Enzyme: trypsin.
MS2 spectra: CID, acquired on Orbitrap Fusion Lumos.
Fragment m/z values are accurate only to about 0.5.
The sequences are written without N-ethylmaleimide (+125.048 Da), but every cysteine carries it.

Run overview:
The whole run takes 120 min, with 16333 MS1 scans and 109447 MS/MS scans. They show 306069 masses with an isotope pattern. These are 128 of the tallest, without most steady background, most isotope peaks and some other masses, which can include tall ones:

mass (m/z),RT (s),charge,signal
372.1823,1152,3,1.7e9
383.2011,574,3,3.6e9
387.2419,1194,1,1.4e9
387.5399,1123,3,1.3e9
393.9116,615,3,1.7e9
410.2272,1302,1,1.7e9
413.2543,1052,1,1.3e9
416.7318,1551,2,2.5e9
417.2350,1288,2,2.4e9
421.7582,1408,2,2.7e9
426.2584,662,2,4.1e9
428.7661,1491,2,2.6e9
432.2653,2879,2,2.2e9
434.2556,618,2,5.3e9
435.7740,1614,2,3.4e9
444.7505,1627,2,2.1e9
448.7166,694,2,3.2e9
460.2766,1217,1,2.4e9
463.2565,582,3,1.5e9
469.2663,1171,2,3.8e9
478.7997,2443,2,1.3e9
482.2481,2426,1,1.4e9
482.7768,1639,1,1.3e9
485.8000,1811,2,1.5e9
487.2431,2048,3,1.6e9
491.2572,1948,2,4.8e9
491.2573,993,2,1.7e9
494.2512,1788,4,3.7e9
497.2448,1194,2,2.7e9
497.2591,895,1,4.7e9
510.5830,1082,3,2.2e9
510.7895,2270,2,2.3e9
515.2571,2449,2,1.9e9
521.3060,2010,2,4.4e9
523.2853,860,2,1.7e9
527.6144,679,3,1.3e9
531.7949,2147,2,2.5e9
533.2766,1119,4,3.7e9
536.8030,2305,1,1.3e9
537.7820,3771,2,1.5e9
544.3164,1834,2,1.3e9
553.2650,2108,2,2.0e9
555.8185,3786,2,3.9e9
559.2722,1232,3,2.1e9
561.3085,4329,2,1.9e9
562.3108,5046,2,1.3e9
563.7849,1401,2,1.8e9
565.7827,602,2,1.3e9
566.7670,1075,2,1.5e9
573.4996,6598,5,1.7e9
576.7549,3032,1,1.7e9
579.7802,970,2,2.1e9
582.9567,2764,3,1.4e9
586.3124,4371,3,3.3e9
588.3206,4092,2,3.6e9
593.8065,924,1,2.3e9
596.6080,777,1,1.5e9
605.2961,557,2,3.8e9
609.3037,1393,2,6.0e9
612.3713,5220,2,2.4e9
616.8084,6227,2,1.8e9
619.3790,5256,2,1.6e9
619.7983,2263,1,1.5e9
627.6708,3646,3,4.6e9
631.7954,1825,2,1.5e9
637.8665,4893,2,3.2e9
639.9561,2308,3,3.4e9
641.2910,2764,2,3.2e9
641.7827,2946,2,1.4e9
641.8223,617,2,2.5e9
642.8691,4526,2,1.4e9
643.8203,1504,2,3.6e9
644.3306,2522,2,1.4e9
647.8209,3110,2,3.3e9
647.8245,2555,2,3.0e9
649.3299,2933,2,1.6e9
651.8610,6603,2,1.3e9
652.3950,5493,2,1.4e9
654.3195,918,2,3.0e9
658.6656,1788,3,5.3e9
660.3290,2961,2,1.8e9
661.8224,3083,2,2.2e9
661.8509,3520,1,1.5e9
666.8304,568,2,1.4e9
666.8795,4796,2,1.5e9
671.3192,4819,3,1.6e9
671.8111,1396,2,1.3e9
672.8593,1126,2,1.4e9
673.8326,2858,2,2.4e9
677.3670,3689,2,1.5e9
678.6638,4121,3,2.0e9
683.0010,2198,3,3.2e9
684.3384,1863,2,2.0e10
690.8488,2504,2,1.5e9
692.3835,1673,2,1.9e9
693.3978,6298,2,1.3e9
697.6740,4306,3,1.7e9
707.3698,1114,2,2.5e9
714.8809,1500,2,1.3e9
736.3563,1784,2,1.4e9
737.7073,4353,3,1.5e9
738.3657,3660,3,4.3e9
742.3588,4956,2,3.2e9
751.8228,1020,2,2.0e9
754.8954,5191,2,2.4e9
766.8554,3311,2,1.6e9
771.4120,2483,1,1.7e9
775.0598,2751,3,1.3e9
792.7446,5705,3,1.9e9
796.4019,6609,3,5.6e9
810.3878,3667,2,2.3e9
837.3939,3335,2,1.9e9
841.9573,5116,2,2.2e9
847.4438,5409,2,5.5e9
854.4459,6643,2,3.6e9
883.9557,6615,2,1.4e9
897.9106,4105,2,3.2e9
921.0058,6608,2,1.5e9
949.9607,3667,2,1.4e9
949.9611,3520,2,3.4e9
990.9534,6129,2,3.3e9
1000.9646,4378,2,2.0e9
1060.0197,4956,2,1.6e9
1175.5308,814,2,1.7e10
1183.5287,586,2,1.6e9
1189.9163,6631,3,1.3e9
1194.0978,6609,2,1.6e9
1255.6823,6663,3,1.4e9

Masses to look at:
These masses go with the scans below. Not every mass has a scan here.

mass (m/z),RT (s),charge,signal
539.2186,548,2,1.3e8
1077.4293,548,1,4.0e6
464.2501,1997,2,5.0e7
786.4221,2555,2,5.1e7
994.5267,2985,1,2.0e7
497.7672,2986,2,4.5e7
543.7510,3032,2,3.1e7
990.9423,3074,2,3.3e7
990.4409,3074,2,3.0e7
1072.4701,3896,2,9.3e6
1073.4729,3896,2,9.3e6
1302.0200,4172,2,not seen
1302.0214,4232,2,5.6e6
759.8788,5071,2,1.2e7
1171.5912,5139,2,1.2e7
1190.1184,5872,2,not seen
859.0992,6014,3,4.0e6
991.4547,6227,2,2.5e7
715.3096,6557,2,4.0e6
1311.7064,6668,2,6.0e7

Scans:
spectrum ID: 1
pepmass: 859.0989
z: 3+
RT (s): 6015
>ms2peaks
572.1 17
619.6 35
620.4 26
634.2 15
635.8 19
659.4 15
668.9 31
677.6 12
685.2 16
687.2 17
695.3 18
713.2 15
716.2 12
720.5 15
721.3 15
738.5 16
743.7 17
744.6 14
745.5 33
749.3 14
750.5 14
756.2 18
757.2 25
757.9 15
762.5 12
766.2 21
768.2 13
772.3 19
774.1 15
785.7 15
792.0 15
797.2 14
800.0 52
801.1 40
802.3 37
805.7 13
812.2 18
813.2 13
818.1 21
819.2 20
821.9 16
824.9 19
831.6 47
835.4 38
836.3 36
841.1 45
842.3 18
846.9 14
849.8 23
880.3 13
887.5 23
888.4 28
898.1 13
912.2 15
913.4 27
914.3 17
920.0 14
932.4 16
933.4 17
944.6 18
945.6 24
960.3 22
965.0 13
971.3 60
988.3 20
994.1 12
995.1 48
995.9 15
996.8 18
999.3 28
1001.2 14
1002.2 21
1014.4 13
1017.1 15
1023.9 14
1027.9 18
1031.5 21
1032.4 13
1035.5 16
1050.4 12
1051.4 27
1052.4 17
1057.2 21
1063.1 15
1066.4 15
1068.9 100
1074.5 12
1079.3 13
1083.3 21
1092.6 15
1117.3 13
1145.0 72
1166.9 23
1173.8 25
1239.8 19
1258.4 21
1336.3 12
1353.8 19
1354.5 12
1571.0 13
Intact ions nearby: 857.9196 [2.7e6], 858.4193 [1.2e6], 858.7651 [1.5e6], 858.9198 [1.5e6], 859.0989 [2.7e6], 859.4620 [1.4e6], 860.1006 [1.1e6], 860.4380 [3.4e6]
Peak annotations:
y6	687.2
y8	913.4
y11^2+	619.6
y12	1353.8
y12^2+	677.6
y17^2+	945.6
y18^2+	995.1
y20^2+	1145.0
b6	685.2
b12^2+	668.9
b15^2+	831.6
b17^2+	944.6
b18^2+	1002.2
y8 isotope	914.3
Likeliest peptide: TGQWIVENHGVDPDILIDNDPVK picked at isotope +1 (low, 55%); or something unlisted (low, 45%)

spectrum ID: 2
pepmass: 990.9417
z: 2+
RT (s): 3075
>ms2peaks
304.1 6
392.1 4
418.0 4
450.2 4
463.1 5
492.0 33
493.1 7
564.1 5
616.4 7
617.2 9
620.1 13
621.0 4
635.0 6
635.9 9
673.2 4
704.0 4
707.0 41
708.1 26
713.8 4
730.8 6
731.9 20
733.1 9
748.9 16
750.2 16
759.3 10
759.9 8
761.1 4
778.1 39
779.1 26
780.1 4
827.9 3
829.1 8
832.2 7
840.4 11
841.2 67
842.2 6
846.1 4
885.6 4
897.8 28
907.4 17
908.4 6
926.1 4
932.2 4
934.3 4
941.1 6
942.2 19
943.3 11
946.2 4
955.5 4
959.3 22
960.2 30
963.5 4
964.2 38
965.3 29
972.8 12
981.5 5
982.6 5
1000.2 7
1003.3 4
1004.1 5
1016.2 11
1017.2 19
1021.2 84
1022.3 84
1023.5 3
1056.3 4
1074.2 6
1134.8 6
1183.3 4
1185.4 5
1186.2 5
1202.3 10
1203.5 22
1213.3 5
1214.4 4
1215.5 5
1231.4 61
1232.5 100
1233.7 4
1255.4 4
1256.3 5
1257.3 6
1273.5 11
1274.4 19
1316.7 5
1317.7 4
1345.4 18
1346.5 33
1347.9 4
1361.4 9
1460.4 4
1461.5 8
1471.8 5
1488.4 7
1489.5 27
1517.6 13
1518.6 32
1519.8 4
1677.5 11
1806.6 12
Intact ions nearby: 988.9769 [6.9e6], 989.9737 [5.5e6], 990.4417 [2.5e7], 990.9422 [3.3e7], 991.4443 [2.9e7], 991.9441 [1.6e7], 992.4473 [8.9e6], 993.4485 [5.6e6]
Peak annotations:
y2	304.1
y4	492.0
y5	620.1
y6	707.0
y7	778.1
y8	907.4
y9	964.2
y10	1021.2
y12	1231.4
y13	1346.5
y15	1518.6
y16^2+	841.2
y17^2+	897.8
b4	463.1
b6	635.0
b7	750.2
b9	960.2
b10	1017.2
b11	1074.2
b12	1203.5
b13	1274.4
b14	1361.4
b15	1489.5
b17	1677.5
b18	1806.6
y3-17	418.0
y10-18	1003.3
y12-18	1213.3
b6-18	617.2
b8-18	829.1
b9-18	942.2
b10-17	1000.2
b11-18	1056.3
b12-18	1185.4
b12-17	1186.2
b13-18	1256.3
b13-17	1257.3
y4 isotope	493.1
y5 isotope	621.0
y7 isotope	779.1
y8 isotope	908.4
y9 isotope	965.3
y15 isotope	1519.8
Likeliest peptide: ADIYGDN[+0.9840]PIGGEASQGMER (fairly high, 85%); or something unlisted (very low, 15%)

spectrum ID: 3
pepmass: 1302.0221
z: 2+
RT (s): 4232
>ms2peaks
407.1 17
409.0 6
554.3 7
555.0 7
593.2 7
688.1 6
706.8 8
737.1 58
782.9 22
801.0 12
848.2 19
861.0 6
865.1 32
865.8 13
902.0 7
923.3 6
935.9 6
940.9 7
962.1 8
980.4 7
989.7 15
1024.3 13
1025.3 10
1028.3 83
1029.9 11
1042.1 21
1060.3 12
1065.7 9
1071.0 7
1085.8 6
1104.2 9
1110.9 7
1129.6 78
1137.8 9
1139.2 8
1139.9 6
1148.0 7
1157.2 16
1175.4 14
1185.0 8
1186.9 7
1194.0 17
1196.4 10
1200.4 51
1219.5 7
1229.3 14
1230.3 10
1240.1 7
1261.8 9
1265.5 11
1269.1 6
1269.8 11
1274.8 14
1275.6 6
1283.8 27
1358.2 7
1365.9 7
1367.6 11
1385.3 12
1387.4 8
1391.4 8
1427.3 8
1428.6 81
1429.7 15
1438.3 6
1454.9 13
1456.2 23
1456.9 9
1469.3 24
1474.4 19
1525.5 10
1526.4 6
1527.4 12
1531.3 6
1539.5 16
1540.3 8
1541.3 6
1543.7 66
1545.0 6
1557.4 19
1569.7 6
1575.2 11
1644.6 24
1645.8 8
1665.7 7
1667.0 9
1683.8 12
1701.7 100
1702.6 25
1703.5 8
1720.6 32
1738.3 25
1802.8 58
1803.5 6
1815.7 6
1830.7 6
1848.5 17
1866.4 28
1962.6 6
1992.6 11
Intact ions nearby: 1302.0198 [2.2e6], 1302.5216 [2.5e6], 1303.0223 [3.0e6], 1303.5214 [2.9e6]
Peak annotations:
y3	407.1
y5	593.2
y7	737.1
y8	865.1
y9	1028.3
y10	1129.6
y11	1200.4
y12	1428.6
y13	1543.7
y14	1644.6
y15	1701.7
y16	1802.8
y19^2+	1194.0
b5	801.0
b8	1060.3
b9	1175.4
b11	1474.4
b12	1575.2
b13	1738.3
b14	1866.4
y13-18	1525.5
y19-18^2+	1185.0
b4-18	555.0
b8-18	1042.1
b9-18	1157.2
b10-18	1385.3
b11-18	1456.2
b12-18	1557.4
b13-18	1720.6
b14-18	1848.5
b16-18	1992.6
y12 isotope	1429.7
y13-18 isotope	1526.4
y15 isotope	1702.6
Likeliest peptide: ESCQCTGTDCATYQGSSVYPK (high, 99%)

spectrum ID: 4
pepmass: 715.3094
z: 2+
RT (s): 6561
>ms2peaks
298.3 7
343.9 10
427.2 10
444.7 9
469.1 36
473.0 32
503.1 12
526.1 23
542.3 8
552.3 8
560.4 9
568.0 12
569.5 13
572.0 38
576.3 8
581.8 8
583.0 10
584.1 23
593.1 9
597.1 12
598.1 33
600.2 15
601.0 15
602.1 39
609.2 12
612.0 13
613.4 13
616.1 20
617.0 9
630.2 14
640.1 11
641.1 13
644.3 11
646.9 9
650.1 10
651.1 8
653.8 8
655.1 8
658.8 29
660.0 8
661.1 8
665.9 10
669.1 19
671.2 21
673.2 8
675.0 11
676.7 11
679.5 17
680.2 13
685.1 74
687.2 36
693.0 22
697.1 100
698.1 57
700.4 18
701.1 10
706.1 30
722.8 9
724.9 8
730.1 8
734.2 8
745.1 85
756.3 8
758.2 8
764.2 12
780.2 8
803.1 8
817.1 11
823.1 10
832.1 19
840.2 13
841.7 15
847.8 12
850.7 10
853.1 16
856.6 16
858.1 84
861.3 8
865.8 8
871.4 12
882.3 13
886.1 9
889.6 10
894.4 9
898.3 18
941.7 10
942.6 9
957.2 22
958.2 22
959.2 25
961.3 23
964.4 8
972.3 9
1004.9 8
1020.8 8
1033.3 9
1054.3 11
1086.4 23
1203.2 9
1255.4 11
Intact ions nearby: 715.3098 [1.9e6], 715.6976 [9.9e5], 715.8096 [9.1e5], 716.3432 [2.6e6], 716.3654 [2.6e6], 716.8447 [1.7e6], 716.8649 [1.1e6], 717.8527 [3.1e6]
Peak annotations:
y3	469.1
y4	598.1
y5	745.1
y6	858.1
y7	957.2
y8	1086.4
b2	343.9
b3	473.0
b4	572.0
b5	685.1
b6	832.1
b7	961.3
b9	1255.4
parent-18^2+	706.1
Likeliest peptide: DCEVLFEYMR (high, 99%)

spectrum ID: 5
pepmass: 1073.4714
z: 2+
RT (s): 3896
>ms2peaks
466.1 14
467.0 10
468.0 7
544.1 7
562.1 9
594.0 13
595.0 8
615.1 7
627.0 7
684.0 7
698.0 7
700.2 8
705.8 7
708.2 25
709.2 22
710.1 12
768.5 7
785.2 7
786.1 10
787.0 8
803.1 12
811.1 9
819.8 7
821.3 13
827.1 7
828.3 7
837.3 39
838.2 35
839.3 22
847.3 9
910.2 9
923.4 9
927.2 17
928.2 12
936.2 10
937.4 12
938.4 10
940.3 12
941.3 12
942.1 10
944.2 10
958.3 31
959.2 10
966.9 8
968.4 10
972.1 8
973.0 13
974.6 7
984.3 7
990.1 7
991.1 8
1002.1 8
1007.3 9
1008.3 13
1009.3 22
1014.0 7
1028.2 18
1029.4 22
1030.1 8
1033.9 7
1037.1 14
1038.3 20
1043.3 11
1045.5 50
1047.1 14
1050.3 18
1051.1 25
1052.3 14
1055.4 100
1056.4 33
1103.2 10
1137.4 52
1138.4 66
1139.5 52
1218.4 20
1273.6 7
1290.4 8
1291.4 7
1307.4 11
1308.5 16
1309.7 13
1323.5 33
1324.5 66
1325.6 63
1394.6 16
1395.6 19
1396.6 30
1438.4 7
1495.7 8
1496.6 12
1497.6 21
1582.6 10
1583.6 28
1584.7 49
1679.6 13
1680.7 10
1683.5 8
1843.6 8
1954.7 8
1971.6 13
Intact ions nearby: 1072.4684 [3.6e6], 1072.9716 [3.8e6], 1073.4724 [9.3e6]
Peak annotations:
y3	466.1
y5	708.2
y6	837.3
y9	1138.4
y10	1324.5
y11	1395.6
y12	1496.6
y13	1583.6
b5	562.1
b8	821.3
b9	1007.3
b12	1308.5
b15	1679.6
b5-18	544.1
b12-18	1290.4
y9 isotope	1139.5
y10 isotope	1325.6
b15 isotope	1680.7
Likeliest peptide: MDESVSTAWSN[+0.9840]VENQYQR picked at isotope +1 (low, 55%); or MDESVSTAWSNVENQYQR picked at isotope +2 (very low, 25%); or MDESVSTAWSNVEN[+0.9840]QYQR picked at isotope +1 (very low, 10%); or something unlisted (very low, 10%)
The 1 Da shift has two readings: isotope or deamidation.

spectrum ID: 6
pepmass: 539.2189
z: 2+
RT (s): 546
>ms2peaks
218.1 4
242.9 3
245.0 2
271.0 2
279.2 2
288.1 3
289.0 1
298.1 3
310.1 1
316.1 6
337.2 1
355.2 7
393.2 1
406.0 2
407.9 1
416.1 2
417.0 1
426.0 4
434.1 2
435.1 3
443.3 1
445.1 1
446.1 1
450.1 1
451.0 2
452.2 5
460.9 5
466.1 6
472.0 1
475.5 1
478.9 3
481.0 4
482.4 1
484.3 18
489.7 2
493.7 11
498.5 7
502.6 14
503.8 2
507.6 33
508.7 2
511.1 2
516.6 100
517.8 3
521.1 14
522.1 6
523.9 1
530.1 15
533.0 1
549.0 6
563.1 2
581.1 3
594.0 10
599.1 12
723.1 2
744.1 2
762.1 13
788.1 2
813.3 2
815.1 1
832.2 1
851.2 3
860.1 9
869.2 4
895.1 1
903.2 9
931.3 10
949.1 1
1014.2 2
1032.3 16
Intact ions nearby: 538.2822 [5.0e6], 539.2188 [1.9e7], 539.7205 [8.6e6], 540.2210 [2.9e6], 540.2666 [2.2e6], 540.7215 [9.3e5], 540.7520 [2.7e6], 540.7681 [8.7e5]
Peak annotations:
y2	218.1
y3	355.2
y4	484.3
y5	599.1
y6	762.1
b2	316.1
b3	478.9
b4	594.0
b6	860.1
b7	931.3
b2-18	298.1
a2	288.1
a7	903.2
parent-18^2+	530.1
Likeliest peptide: CSYDEHAK (high, 99%)

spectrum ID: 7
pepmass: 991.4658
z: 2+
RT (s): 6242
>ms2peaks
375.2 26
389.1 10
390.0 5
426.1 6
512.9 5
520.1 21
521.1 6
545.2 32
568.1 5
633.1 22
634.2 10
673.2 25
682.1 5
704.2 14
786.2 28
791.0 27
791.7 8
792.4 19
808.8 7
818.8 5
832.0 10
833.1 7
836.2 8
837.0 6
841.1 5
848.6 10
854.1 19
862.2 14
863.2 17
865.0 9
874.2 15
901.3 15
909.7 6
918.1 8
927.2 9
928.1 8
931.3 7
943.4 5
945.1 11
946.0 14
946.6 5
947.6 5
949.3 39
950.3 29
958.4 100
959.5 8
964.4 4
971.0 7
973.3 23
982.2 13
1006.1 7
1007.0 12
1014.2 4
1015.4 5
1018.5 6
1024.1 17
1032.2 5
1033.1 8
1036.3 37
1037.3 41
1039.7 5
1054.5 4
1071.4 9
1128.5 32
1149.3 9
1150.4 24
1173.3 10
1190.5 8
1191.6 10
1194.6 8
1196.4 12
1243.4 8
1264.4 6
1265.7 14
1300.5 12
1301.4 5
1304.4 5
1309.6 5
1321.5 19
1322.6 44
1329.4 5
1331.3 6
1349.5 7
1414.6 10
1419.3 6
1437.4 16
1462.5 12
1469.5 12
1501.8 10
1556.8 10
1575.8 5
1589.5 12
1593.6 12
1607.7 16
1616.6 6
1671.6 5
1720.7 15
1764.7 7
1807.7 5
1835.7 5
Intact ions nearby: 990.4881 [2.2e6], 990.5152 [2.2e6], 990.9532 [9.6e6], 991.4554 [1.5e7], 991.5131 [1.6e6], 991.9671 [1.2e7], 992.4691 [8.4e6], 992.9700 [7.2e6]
Peak annotations:
y3	375.2
y5	545.2
y6	673.2
y7	786.2
y8	901.3
y9	958.4
y10	1071.4
y11	1128.5
y12	1243.4
y13	1300.5
y14	1414.6
y15	1501.8
y16	1616.6
y16^2+	808.8
y17^2+	874.2
b5	568.1
b6	682.1
b8	854.1
b10	1024.1
b12	1196.4
b14	1437.4
b16	1607.7
b17	1720.7
b18	1807.7
y10-17	1054.5
b8-18	836.2
b14-18	1419.3
b16-18	1589.5
parent-18^2+	982.2
y9 isotope	959.5
y13 isotope	1301.4
Likeliest peptide: SFMDSNGDGIGDLQGIISR (high, 99%)

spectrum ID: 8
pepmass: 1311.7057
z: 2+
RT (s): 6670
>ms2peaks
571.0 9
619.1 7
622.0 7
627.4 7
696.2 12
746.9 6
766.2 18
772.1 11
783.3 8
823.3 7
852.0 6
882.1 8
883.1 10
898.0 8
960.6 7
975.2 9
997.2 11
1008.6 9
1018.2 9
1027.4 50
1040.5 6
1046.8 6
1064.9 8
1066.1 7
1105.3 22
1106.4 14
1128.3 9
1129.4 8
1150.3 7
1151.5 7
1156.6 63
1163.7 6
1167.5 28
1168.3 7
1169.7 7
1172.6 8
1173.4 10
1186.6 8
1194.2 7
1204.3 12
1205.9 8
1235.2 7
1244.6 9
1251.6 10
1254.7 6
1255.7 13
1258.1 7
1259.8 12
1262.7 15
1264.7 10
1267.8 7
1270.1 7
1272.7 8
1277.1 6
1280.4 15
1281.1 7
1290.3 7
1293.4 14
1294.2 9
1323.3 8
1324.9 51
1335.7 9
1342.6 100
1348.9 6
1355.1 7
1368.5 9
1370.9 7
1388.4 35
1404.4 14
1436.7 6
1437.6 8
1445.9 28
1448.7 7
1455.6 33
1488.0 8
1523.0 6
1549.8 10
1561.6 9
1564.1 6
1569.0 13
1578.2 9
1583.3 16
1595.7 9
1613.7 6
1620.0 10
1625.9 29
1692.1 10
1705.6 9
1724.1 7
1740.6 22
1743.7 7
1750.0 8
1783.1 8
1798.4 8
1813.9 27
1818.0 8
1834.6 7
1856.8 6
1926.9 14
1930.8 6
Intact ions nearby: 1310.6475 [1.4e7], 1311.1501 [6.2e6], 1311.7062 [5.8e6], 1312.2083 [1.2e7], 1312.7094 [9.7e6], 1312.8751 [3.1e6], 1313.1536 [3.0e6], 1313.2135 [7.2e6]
Peak annotations:
y6	619.1
y7	766.2
y10	1027.4
y11	1156.6
y13	1342.6
y14	1455.6
y16	1625.9
y17	1740.6
y19	1926.9
b7	696.2
b8	783.3
b12	1167.5
b13	1280.4
b16	1595.7
b19	1856.8
y14-18	1437.6
b13-18	1262.7
b15-18	1448.7
b12 isotope	1168.3
Likeliest peptide: IVGLALESVDGLLSVEGGFFSNLTGK (high, 99%)

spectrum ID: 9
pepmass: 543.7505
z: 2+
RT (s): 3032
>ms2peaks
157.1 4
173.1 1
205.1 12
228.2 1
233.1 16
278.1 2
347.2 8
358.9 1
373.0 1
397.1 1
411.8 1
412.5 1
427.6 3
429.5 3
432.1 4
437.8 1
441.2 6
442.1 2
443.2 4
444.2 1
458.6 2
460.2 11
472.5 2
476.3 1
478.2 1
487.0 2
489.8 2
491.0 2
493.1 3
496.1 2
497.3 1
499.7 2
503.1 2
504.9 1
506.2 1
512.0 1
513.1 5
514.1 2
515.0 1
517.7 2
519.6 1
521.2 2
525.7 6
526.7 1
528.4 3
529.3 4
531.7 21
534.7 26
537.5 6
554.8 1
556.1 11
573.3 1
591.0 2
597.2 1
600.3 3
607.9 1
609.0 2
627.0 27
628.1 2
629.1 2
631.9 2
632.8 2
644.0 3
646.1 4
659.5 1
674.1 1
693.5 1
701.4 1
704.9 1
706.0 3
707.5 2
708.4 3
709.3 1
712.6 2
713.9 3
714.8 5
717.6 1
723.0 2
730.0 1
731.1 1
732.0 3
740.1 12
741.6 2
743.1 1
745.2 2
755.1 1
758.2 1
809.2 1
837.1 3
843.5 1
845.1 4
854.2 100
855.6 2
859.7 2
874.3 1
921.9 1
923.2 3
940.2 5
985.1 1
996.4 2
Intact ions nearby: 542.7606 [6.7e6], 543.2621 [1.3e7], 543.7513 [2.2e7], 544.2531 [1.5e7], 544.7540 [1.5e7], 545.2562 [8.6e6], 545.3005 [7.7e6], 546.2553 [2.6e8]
Peak annotations:
y3	441.2
y4	556.1
y5	627.0
y6	740.1
y7	854.2
y7^2+	427.6
y8^2+	493.1
b2	233.1
b3	347.2
b4	460.2
b6	646.1
b8	940.2
b4-17	443.2
b5-18	513.1
b8-17	923.2
a2	205.1
a4	432.1
parent-18^2+	534.7
b4-17 isotope	444.2
Likeliest peptide: TMNLADYMK (high, 99%)

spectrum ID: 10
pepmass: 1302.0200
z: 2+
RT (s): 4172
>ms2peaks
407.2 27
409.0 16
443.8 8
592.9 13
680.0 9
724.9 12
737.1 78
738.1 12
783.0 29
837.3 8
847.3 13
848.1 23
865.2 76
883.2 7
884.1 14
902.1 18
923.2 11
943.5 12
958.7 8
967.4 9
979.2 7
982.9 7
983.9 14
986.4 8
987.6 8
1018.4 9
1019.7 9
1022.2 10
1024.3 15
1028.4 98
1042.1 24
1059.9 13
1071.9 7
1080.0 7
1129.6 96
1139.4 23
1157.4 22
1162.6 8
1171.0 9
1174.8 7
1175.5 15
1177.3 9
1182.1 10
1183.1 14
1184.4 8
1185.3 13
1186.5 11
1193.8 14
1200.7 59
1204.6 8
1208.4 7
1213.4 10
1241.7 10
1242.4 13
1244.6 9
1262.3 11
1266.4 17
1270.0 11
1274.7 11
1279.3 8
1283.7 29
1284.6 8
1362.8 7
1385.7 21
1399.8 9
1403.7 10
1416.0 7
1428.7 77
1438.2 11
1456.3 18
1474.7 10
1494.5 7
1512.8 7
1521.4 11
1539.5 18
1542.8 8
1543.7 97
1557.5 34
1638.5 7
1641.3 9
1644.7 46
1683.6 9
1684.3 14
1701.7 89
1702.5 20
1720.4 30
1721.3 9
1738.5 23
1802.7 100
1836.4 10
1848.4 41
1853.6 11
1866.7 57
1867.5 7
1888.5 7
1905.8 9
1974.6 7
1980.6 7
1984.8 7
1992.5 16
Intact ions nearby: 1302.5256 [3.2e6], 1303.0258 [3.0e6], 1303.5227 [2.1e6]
The same precursor as scan 3. Shared peaks include that scan's y9, y10, y11, y12, y13, y14, y15 and y16.
Peak annotations:
y3	407.2
y7	737.1
y8	865.2
y9	1028.4
y10	1129.6
y11	1200.7
y12	1428.7
y13	1543.7
y14	1644.7
y15	1701.7
y16	1802.7
y18^2+	1080.0
b9	1175.5
b13	1738.5
b14	1866.7
y15-18	1683.6
b5-18	783.0
b6-18	884.1
b9-18	1157.4
b11-18	1456.3
b12-18	1557.5
b13-18	1720.4
b16-18	1992.5
b6 or y16^2+	902.1
y7 isotope	738.1
y15 isotope	1702.5
b13-18 isotope	1721.3
b14 isotope	1867.5
Likeliest peptide: ESCQCTGTDCATYQGSSVYPK (high, 99%)

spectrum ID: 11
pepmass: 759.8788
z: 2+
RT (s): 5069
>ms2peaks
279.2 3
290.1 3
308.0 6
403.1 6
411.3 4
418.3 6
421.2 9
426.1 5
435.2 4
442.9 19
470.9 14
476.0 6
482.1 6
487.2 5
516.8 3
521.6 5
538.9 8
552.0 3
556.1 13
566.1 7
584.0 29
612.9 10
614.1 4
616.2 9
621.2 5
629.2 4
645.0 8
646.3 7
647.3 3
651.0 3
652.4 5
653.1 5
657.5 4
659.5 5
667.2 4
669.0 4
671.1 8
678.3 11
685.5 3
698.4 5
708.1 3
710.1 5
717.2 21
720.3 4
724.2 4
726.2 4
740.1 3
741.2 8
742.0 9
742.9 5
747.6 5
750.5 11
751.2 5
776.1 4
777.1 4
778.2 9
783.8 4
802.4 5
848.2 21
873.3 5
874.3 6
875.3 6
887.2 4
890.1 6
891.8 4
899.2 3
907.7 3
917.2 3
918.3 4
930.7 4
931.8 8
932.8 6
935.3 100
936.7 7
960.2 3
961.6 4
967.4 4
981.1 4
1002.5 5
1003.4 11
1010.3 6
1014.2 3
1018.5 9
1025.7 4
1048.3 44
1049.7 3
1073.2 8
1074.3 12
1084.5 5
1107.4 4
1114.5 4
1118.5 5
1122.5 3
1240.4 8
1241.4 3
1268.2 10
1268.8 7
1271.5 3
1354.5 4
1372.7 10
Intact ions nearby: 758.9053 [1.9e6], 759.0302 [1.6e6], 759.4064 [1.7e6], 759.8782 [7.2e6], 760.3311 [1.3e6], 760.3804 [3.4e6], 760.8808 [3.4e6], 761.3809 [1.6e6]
Peak annotations:
y4	487.2
y5	616.2
y6	717.2
y7	848.2
y8	935.3
y9	1048.3
y12^2+	678.3
b3	308.0
b4	470.9
b5	584.0
b6	671.1
b5-18	566.1
b6-18	653.1
b9-18	1014.2
b12-18	1354.5
a4	442.9
a5	556.1
parent-18^2+	750.5
Likeliest peptide: YSGYISMTENLLK (high, 99%)

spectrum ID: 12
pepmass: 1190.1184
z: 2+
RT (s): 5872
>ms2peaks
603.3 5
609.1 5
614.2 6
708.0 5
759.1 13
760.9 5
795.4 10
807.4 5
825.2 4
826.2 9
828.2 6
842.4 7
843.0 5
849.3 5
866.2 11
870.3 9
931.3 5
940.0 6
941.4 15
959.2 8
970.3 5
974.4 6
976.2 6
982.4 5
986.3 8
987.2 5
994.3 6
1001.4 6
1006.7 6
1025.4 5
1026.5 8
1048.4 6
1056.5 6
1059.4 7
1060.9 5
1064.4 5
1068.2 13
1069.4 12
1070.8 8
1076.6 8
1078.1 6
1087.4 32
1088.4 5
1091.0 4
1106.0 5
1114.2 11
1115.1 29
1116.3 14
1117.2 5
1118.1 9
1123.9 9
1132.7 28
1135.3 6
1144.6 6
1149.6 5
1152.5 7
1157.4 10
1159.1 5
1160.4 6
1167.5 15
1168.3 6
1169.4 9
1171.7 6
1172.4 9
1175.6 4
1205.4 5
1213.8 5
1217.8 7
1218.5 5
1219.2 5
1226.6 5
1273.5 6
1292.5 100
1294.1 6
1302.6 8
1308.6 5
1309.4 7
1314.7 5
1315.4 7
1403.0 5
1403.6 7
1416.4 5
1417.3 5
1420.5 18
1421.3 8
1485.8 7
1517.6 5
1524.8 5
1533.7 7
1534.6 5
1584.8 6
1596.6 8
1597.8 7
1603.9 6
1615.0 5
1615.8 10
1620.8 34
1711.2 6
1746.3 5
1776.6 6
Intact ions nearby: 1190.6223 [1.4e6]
Peak annotations:
y5	609.1
y7	795.4
y8	866.2
y10	994.3
y13	1292.5
y14	1420.5
y15	1533.7
b10	959.2
b11	1087.4
b17	1584.8
y8-17	849.3
y11-17	1064.4
y14-17	1403.6
b9-18	828.2
b10-18	941.4
b12-17	1167.5
a11	1059.4
b11 isotope	1088.4
b12-17 isotope	1168.3
y14 isotope	1421.3
y15 isotope	1534.6
Likeliest peptide: VITGFAGVTLQPNSGAAGEYTGLR (fairly high, 90%)

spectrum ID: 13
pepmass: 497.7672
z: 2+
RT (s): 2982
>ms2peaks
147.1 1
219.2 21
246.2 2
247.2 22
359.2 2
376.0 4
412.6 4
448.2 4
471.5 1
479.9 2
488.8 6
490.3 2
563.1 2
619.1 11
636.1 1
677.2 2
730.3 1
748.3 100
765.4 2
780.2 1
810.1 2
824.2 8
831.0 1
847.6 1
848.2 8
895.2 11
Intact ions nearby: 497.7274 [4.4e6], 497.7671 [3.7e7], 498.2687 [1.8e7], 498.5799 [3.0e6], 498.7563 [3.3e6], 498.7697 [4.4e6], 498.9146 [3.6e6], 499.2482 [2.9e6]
Peak annotations:
y2	246.2
y5	619.1
y6	748.3
y7	895.2
y7^2+	448.2
b2	247.2
b3	376.0
b7	848.2
a2	219.2
parent-18^2+	488.8
Likeliest peptide: VFEEMLVK (high, 99%)

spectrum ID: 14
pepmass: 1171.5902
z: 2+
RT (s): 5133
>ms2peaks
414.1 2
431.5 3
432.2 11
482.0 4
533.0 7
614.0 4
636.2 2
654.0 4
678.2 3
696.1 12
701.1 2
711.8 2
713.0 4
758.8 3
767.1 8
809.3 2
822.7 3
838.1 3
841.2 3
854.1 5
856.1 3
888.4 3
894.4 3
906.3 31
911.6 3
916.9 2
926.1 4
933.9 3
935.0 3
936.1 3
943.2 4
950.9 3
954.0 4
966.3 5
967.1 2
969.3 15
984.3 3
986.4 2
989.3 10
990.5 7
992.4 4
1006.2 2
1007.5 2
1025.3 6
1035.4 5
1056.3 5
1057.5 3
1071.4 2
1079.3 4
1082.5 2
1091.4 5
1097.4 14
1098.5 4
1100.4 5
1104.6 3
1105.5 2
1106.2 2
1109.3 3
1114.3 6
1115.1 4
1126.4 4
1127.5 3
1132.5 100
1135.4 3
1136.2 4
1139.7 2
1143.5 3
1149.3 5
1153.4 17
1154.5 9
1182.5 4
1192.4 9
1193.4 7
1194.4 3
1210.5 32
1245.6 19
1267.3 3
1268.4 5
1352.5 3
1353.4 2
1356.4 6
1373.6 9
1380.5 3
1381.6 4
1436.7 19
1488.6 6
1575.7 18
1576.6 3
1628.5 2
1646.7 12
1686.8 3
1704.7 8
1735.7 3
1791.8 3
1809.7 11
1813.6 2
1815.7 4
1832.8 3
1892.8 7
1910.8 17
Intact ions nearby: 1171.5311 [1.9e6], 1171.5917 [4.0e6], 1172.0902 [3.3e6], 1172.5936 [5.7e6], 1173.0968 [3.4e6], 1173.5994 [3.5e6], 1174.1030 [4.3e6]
Peak annotations:
y4	432.2
y5	533.0
y6	696.1
y7	809.3
y8	906.3
y9	1035.4
y10	1132.5
y11	1245.6
y12	1373.6
y13	1488.6
y14	1575.7
y15	1704.7
y16	1832.8
b7	767.1
b9	969.3
b10	1097.4
b11	1210.5
b13	1436.7
b15	1646.7
b16	1809.7
b17	1910.8
y4-18	414.1
y8-18	888.4
y15-18	1686.8
y16-17	1815.7
b10-18	1079.3
b11-18	1192.4
b16-18	1791.8
b17-18	1892.8
b10 isotope	1098.5
y14 isotope	1576.6
Likeliest peptide: LPEGLQESDQLPEPIYTPSTK (high, 99%)

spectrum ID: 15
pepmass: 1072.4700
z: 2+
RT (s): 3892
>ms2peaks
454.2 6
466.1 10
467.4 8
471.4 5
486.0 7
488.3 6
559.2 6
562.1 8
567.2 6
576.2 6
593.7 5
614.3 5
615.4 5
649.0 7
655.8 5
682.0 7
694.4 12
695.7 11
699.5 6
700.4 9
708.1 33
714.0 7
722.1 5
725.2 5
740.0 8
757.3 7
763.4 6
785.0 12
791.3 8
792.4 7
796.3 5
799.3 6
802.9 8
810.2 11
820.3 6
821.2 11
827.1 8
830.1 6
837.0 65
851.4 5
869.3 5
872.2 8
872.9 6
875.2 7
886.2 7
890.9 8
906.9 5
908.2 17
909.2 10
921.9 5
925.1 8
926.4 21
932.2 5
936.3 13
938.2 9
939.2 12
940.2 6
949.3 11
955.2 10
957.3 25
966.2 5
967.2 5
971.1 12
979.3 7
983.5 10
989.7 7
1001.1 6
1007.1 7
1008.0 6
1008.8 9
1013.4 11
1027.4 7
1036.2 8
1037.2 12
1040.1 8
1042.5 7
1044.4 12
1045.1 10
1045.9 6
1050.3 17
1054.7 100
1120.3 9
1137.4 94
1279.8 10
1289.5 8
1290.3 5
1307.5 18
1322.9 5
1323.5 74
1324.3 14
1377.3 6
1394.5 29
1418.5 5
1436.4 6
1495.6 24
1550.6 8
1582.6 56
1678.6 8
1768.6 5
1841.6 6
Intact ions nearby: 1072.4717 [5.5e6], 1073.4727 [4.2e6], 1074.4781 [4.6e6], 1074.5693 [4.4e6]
Peak annotations:
y3	466.1
y5	708.1
y7	936.3
y8	1050.3
y9	1137.4
y10	1323.5
y11	1394.5
y12	1495.6
y13	1582.6
y16^2+	949.3
b5	562.1
b8	821.2
b12	1307.5
b13	1436.4
b14	1550.6
b15	1678.6
b16	1841.6
y4-18	576.2
y6-17	820.3
y9-17	1120.3
b12-18	1289.5
b13-18	1418.5
a7	722.1
a9	979.3
Likeliest peptide: MDESVSTAWSNVENQYQR (high, 99%)

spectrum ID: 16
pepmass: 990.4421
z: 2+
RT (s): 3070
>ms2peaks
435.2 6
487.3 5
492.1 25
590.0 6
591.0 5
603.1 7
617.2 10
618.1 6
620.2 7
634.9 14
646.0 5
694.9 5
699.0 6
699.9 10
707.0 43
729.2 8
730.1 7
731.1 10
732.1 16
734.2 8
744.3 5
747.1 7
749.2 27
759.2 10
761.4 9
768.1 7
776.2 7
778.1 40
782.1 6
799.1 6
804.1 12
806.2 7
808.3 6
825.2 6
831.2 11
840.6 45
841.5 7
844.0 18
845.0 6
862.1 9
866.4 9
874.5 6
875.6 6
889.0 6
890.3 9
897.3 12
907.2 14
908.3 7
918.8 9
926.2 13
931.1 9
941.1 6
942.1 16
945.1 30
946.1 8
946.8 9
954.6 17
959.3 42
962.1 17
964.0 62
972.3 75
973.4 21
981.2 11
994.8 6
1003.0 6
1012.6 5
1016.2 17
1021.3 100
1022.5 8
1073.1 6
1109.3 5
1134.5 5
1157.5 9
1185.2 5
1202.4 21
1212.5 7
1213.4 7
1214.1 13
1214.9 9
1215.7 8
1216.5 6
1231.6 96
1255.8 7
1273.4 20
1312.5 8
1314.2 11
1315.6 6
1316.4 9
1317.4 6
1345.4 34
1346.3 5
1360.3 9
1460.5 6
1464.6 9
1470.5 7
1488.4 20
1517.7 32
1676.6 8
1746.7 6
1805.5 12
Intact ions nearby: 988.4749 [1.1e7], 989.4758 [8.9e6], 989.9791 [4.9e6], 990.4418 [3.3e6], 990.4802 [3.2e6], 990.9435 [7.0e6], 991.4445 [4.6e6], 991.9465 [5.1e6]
Relative to scan 2, this peptide measures about 1.00 Da lighter. The peaks in common include that scan's y5, y6, y7, y8, y9, y10, y12 and y17^2+.
Peak annotations:
y4	492.1
y5	620.2
y6	707.0
y7	778.1
y8	907.2
y9	964.0
y10	1021.3
y11	1134.5
y12	1231.6
y13	1345.4
y15	1517.7
y15^2+	759.2
y16^2+	840.6
y17^2+	897.3
b6	634.9
b7	749.2
b9	959.3
b10	1016.2
b11	1073.1
b12	1202.4
b13	1273.4
b14	1360.3
b15	1488.4
b17	1676.6
b18	1805.5
y5-17	603.1
y8-17	890.3
b6-18	617.2
b7-18	731.1
b7-17	732.1
b9-18	941.1
b12-17	1185.2
b15-18	1470.5
parent-18^2+	981.2
y8 isotope	908.3
y10 isotope	1022.5
y13 isotope	1346.3
Likeliest peptide: ADIYGDNPIGGEASQGMER (high, 99%)

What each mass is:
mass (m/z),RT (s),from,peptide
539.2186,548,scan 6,CSYDEHAK
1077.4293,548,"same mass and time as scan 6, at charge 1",CSYDEHAK
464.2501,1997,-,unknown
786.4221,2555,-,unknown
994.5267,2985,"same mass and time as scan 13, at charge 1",VFEEMLVK
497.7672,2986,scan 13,VFEEMLVK
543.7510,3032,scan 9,TMNLADYMK
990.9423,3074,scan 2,ADIYGDN[+0.9840]PIGGEASQGMER
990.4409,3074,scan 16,ADIYGDNPIGGEASQGMER
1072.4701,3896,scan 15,MDESVSTAWSNVENQYQR
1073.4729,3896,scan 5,MDESVSTAWSN[+0.9840]VENQYQR picked at isotope +1 (uncertain)
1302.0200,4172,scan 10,ESCQCTGTDCATYQGSSVYPK
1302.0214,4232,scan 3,ESCQCTGTDCATYQGSSVYPK
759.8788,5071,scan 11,YSGYISMTENLLK
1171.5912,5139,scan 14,LPEGLQESDQLPEPIYTPSTK
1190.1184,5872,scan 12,VITGFAGVTLQPNSGAAGEYTGLR
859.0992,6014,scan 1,TGQWIVENHGVDPDILIDNDPVK picked at isotope +1 (uncertain)
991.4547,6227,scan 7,SFMDSNGDGIGDLQGIISR
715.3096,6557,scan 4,DCEVLFEYMR
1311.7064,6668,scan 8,IVGLALESVDGLLSVEGGFFSNLTGK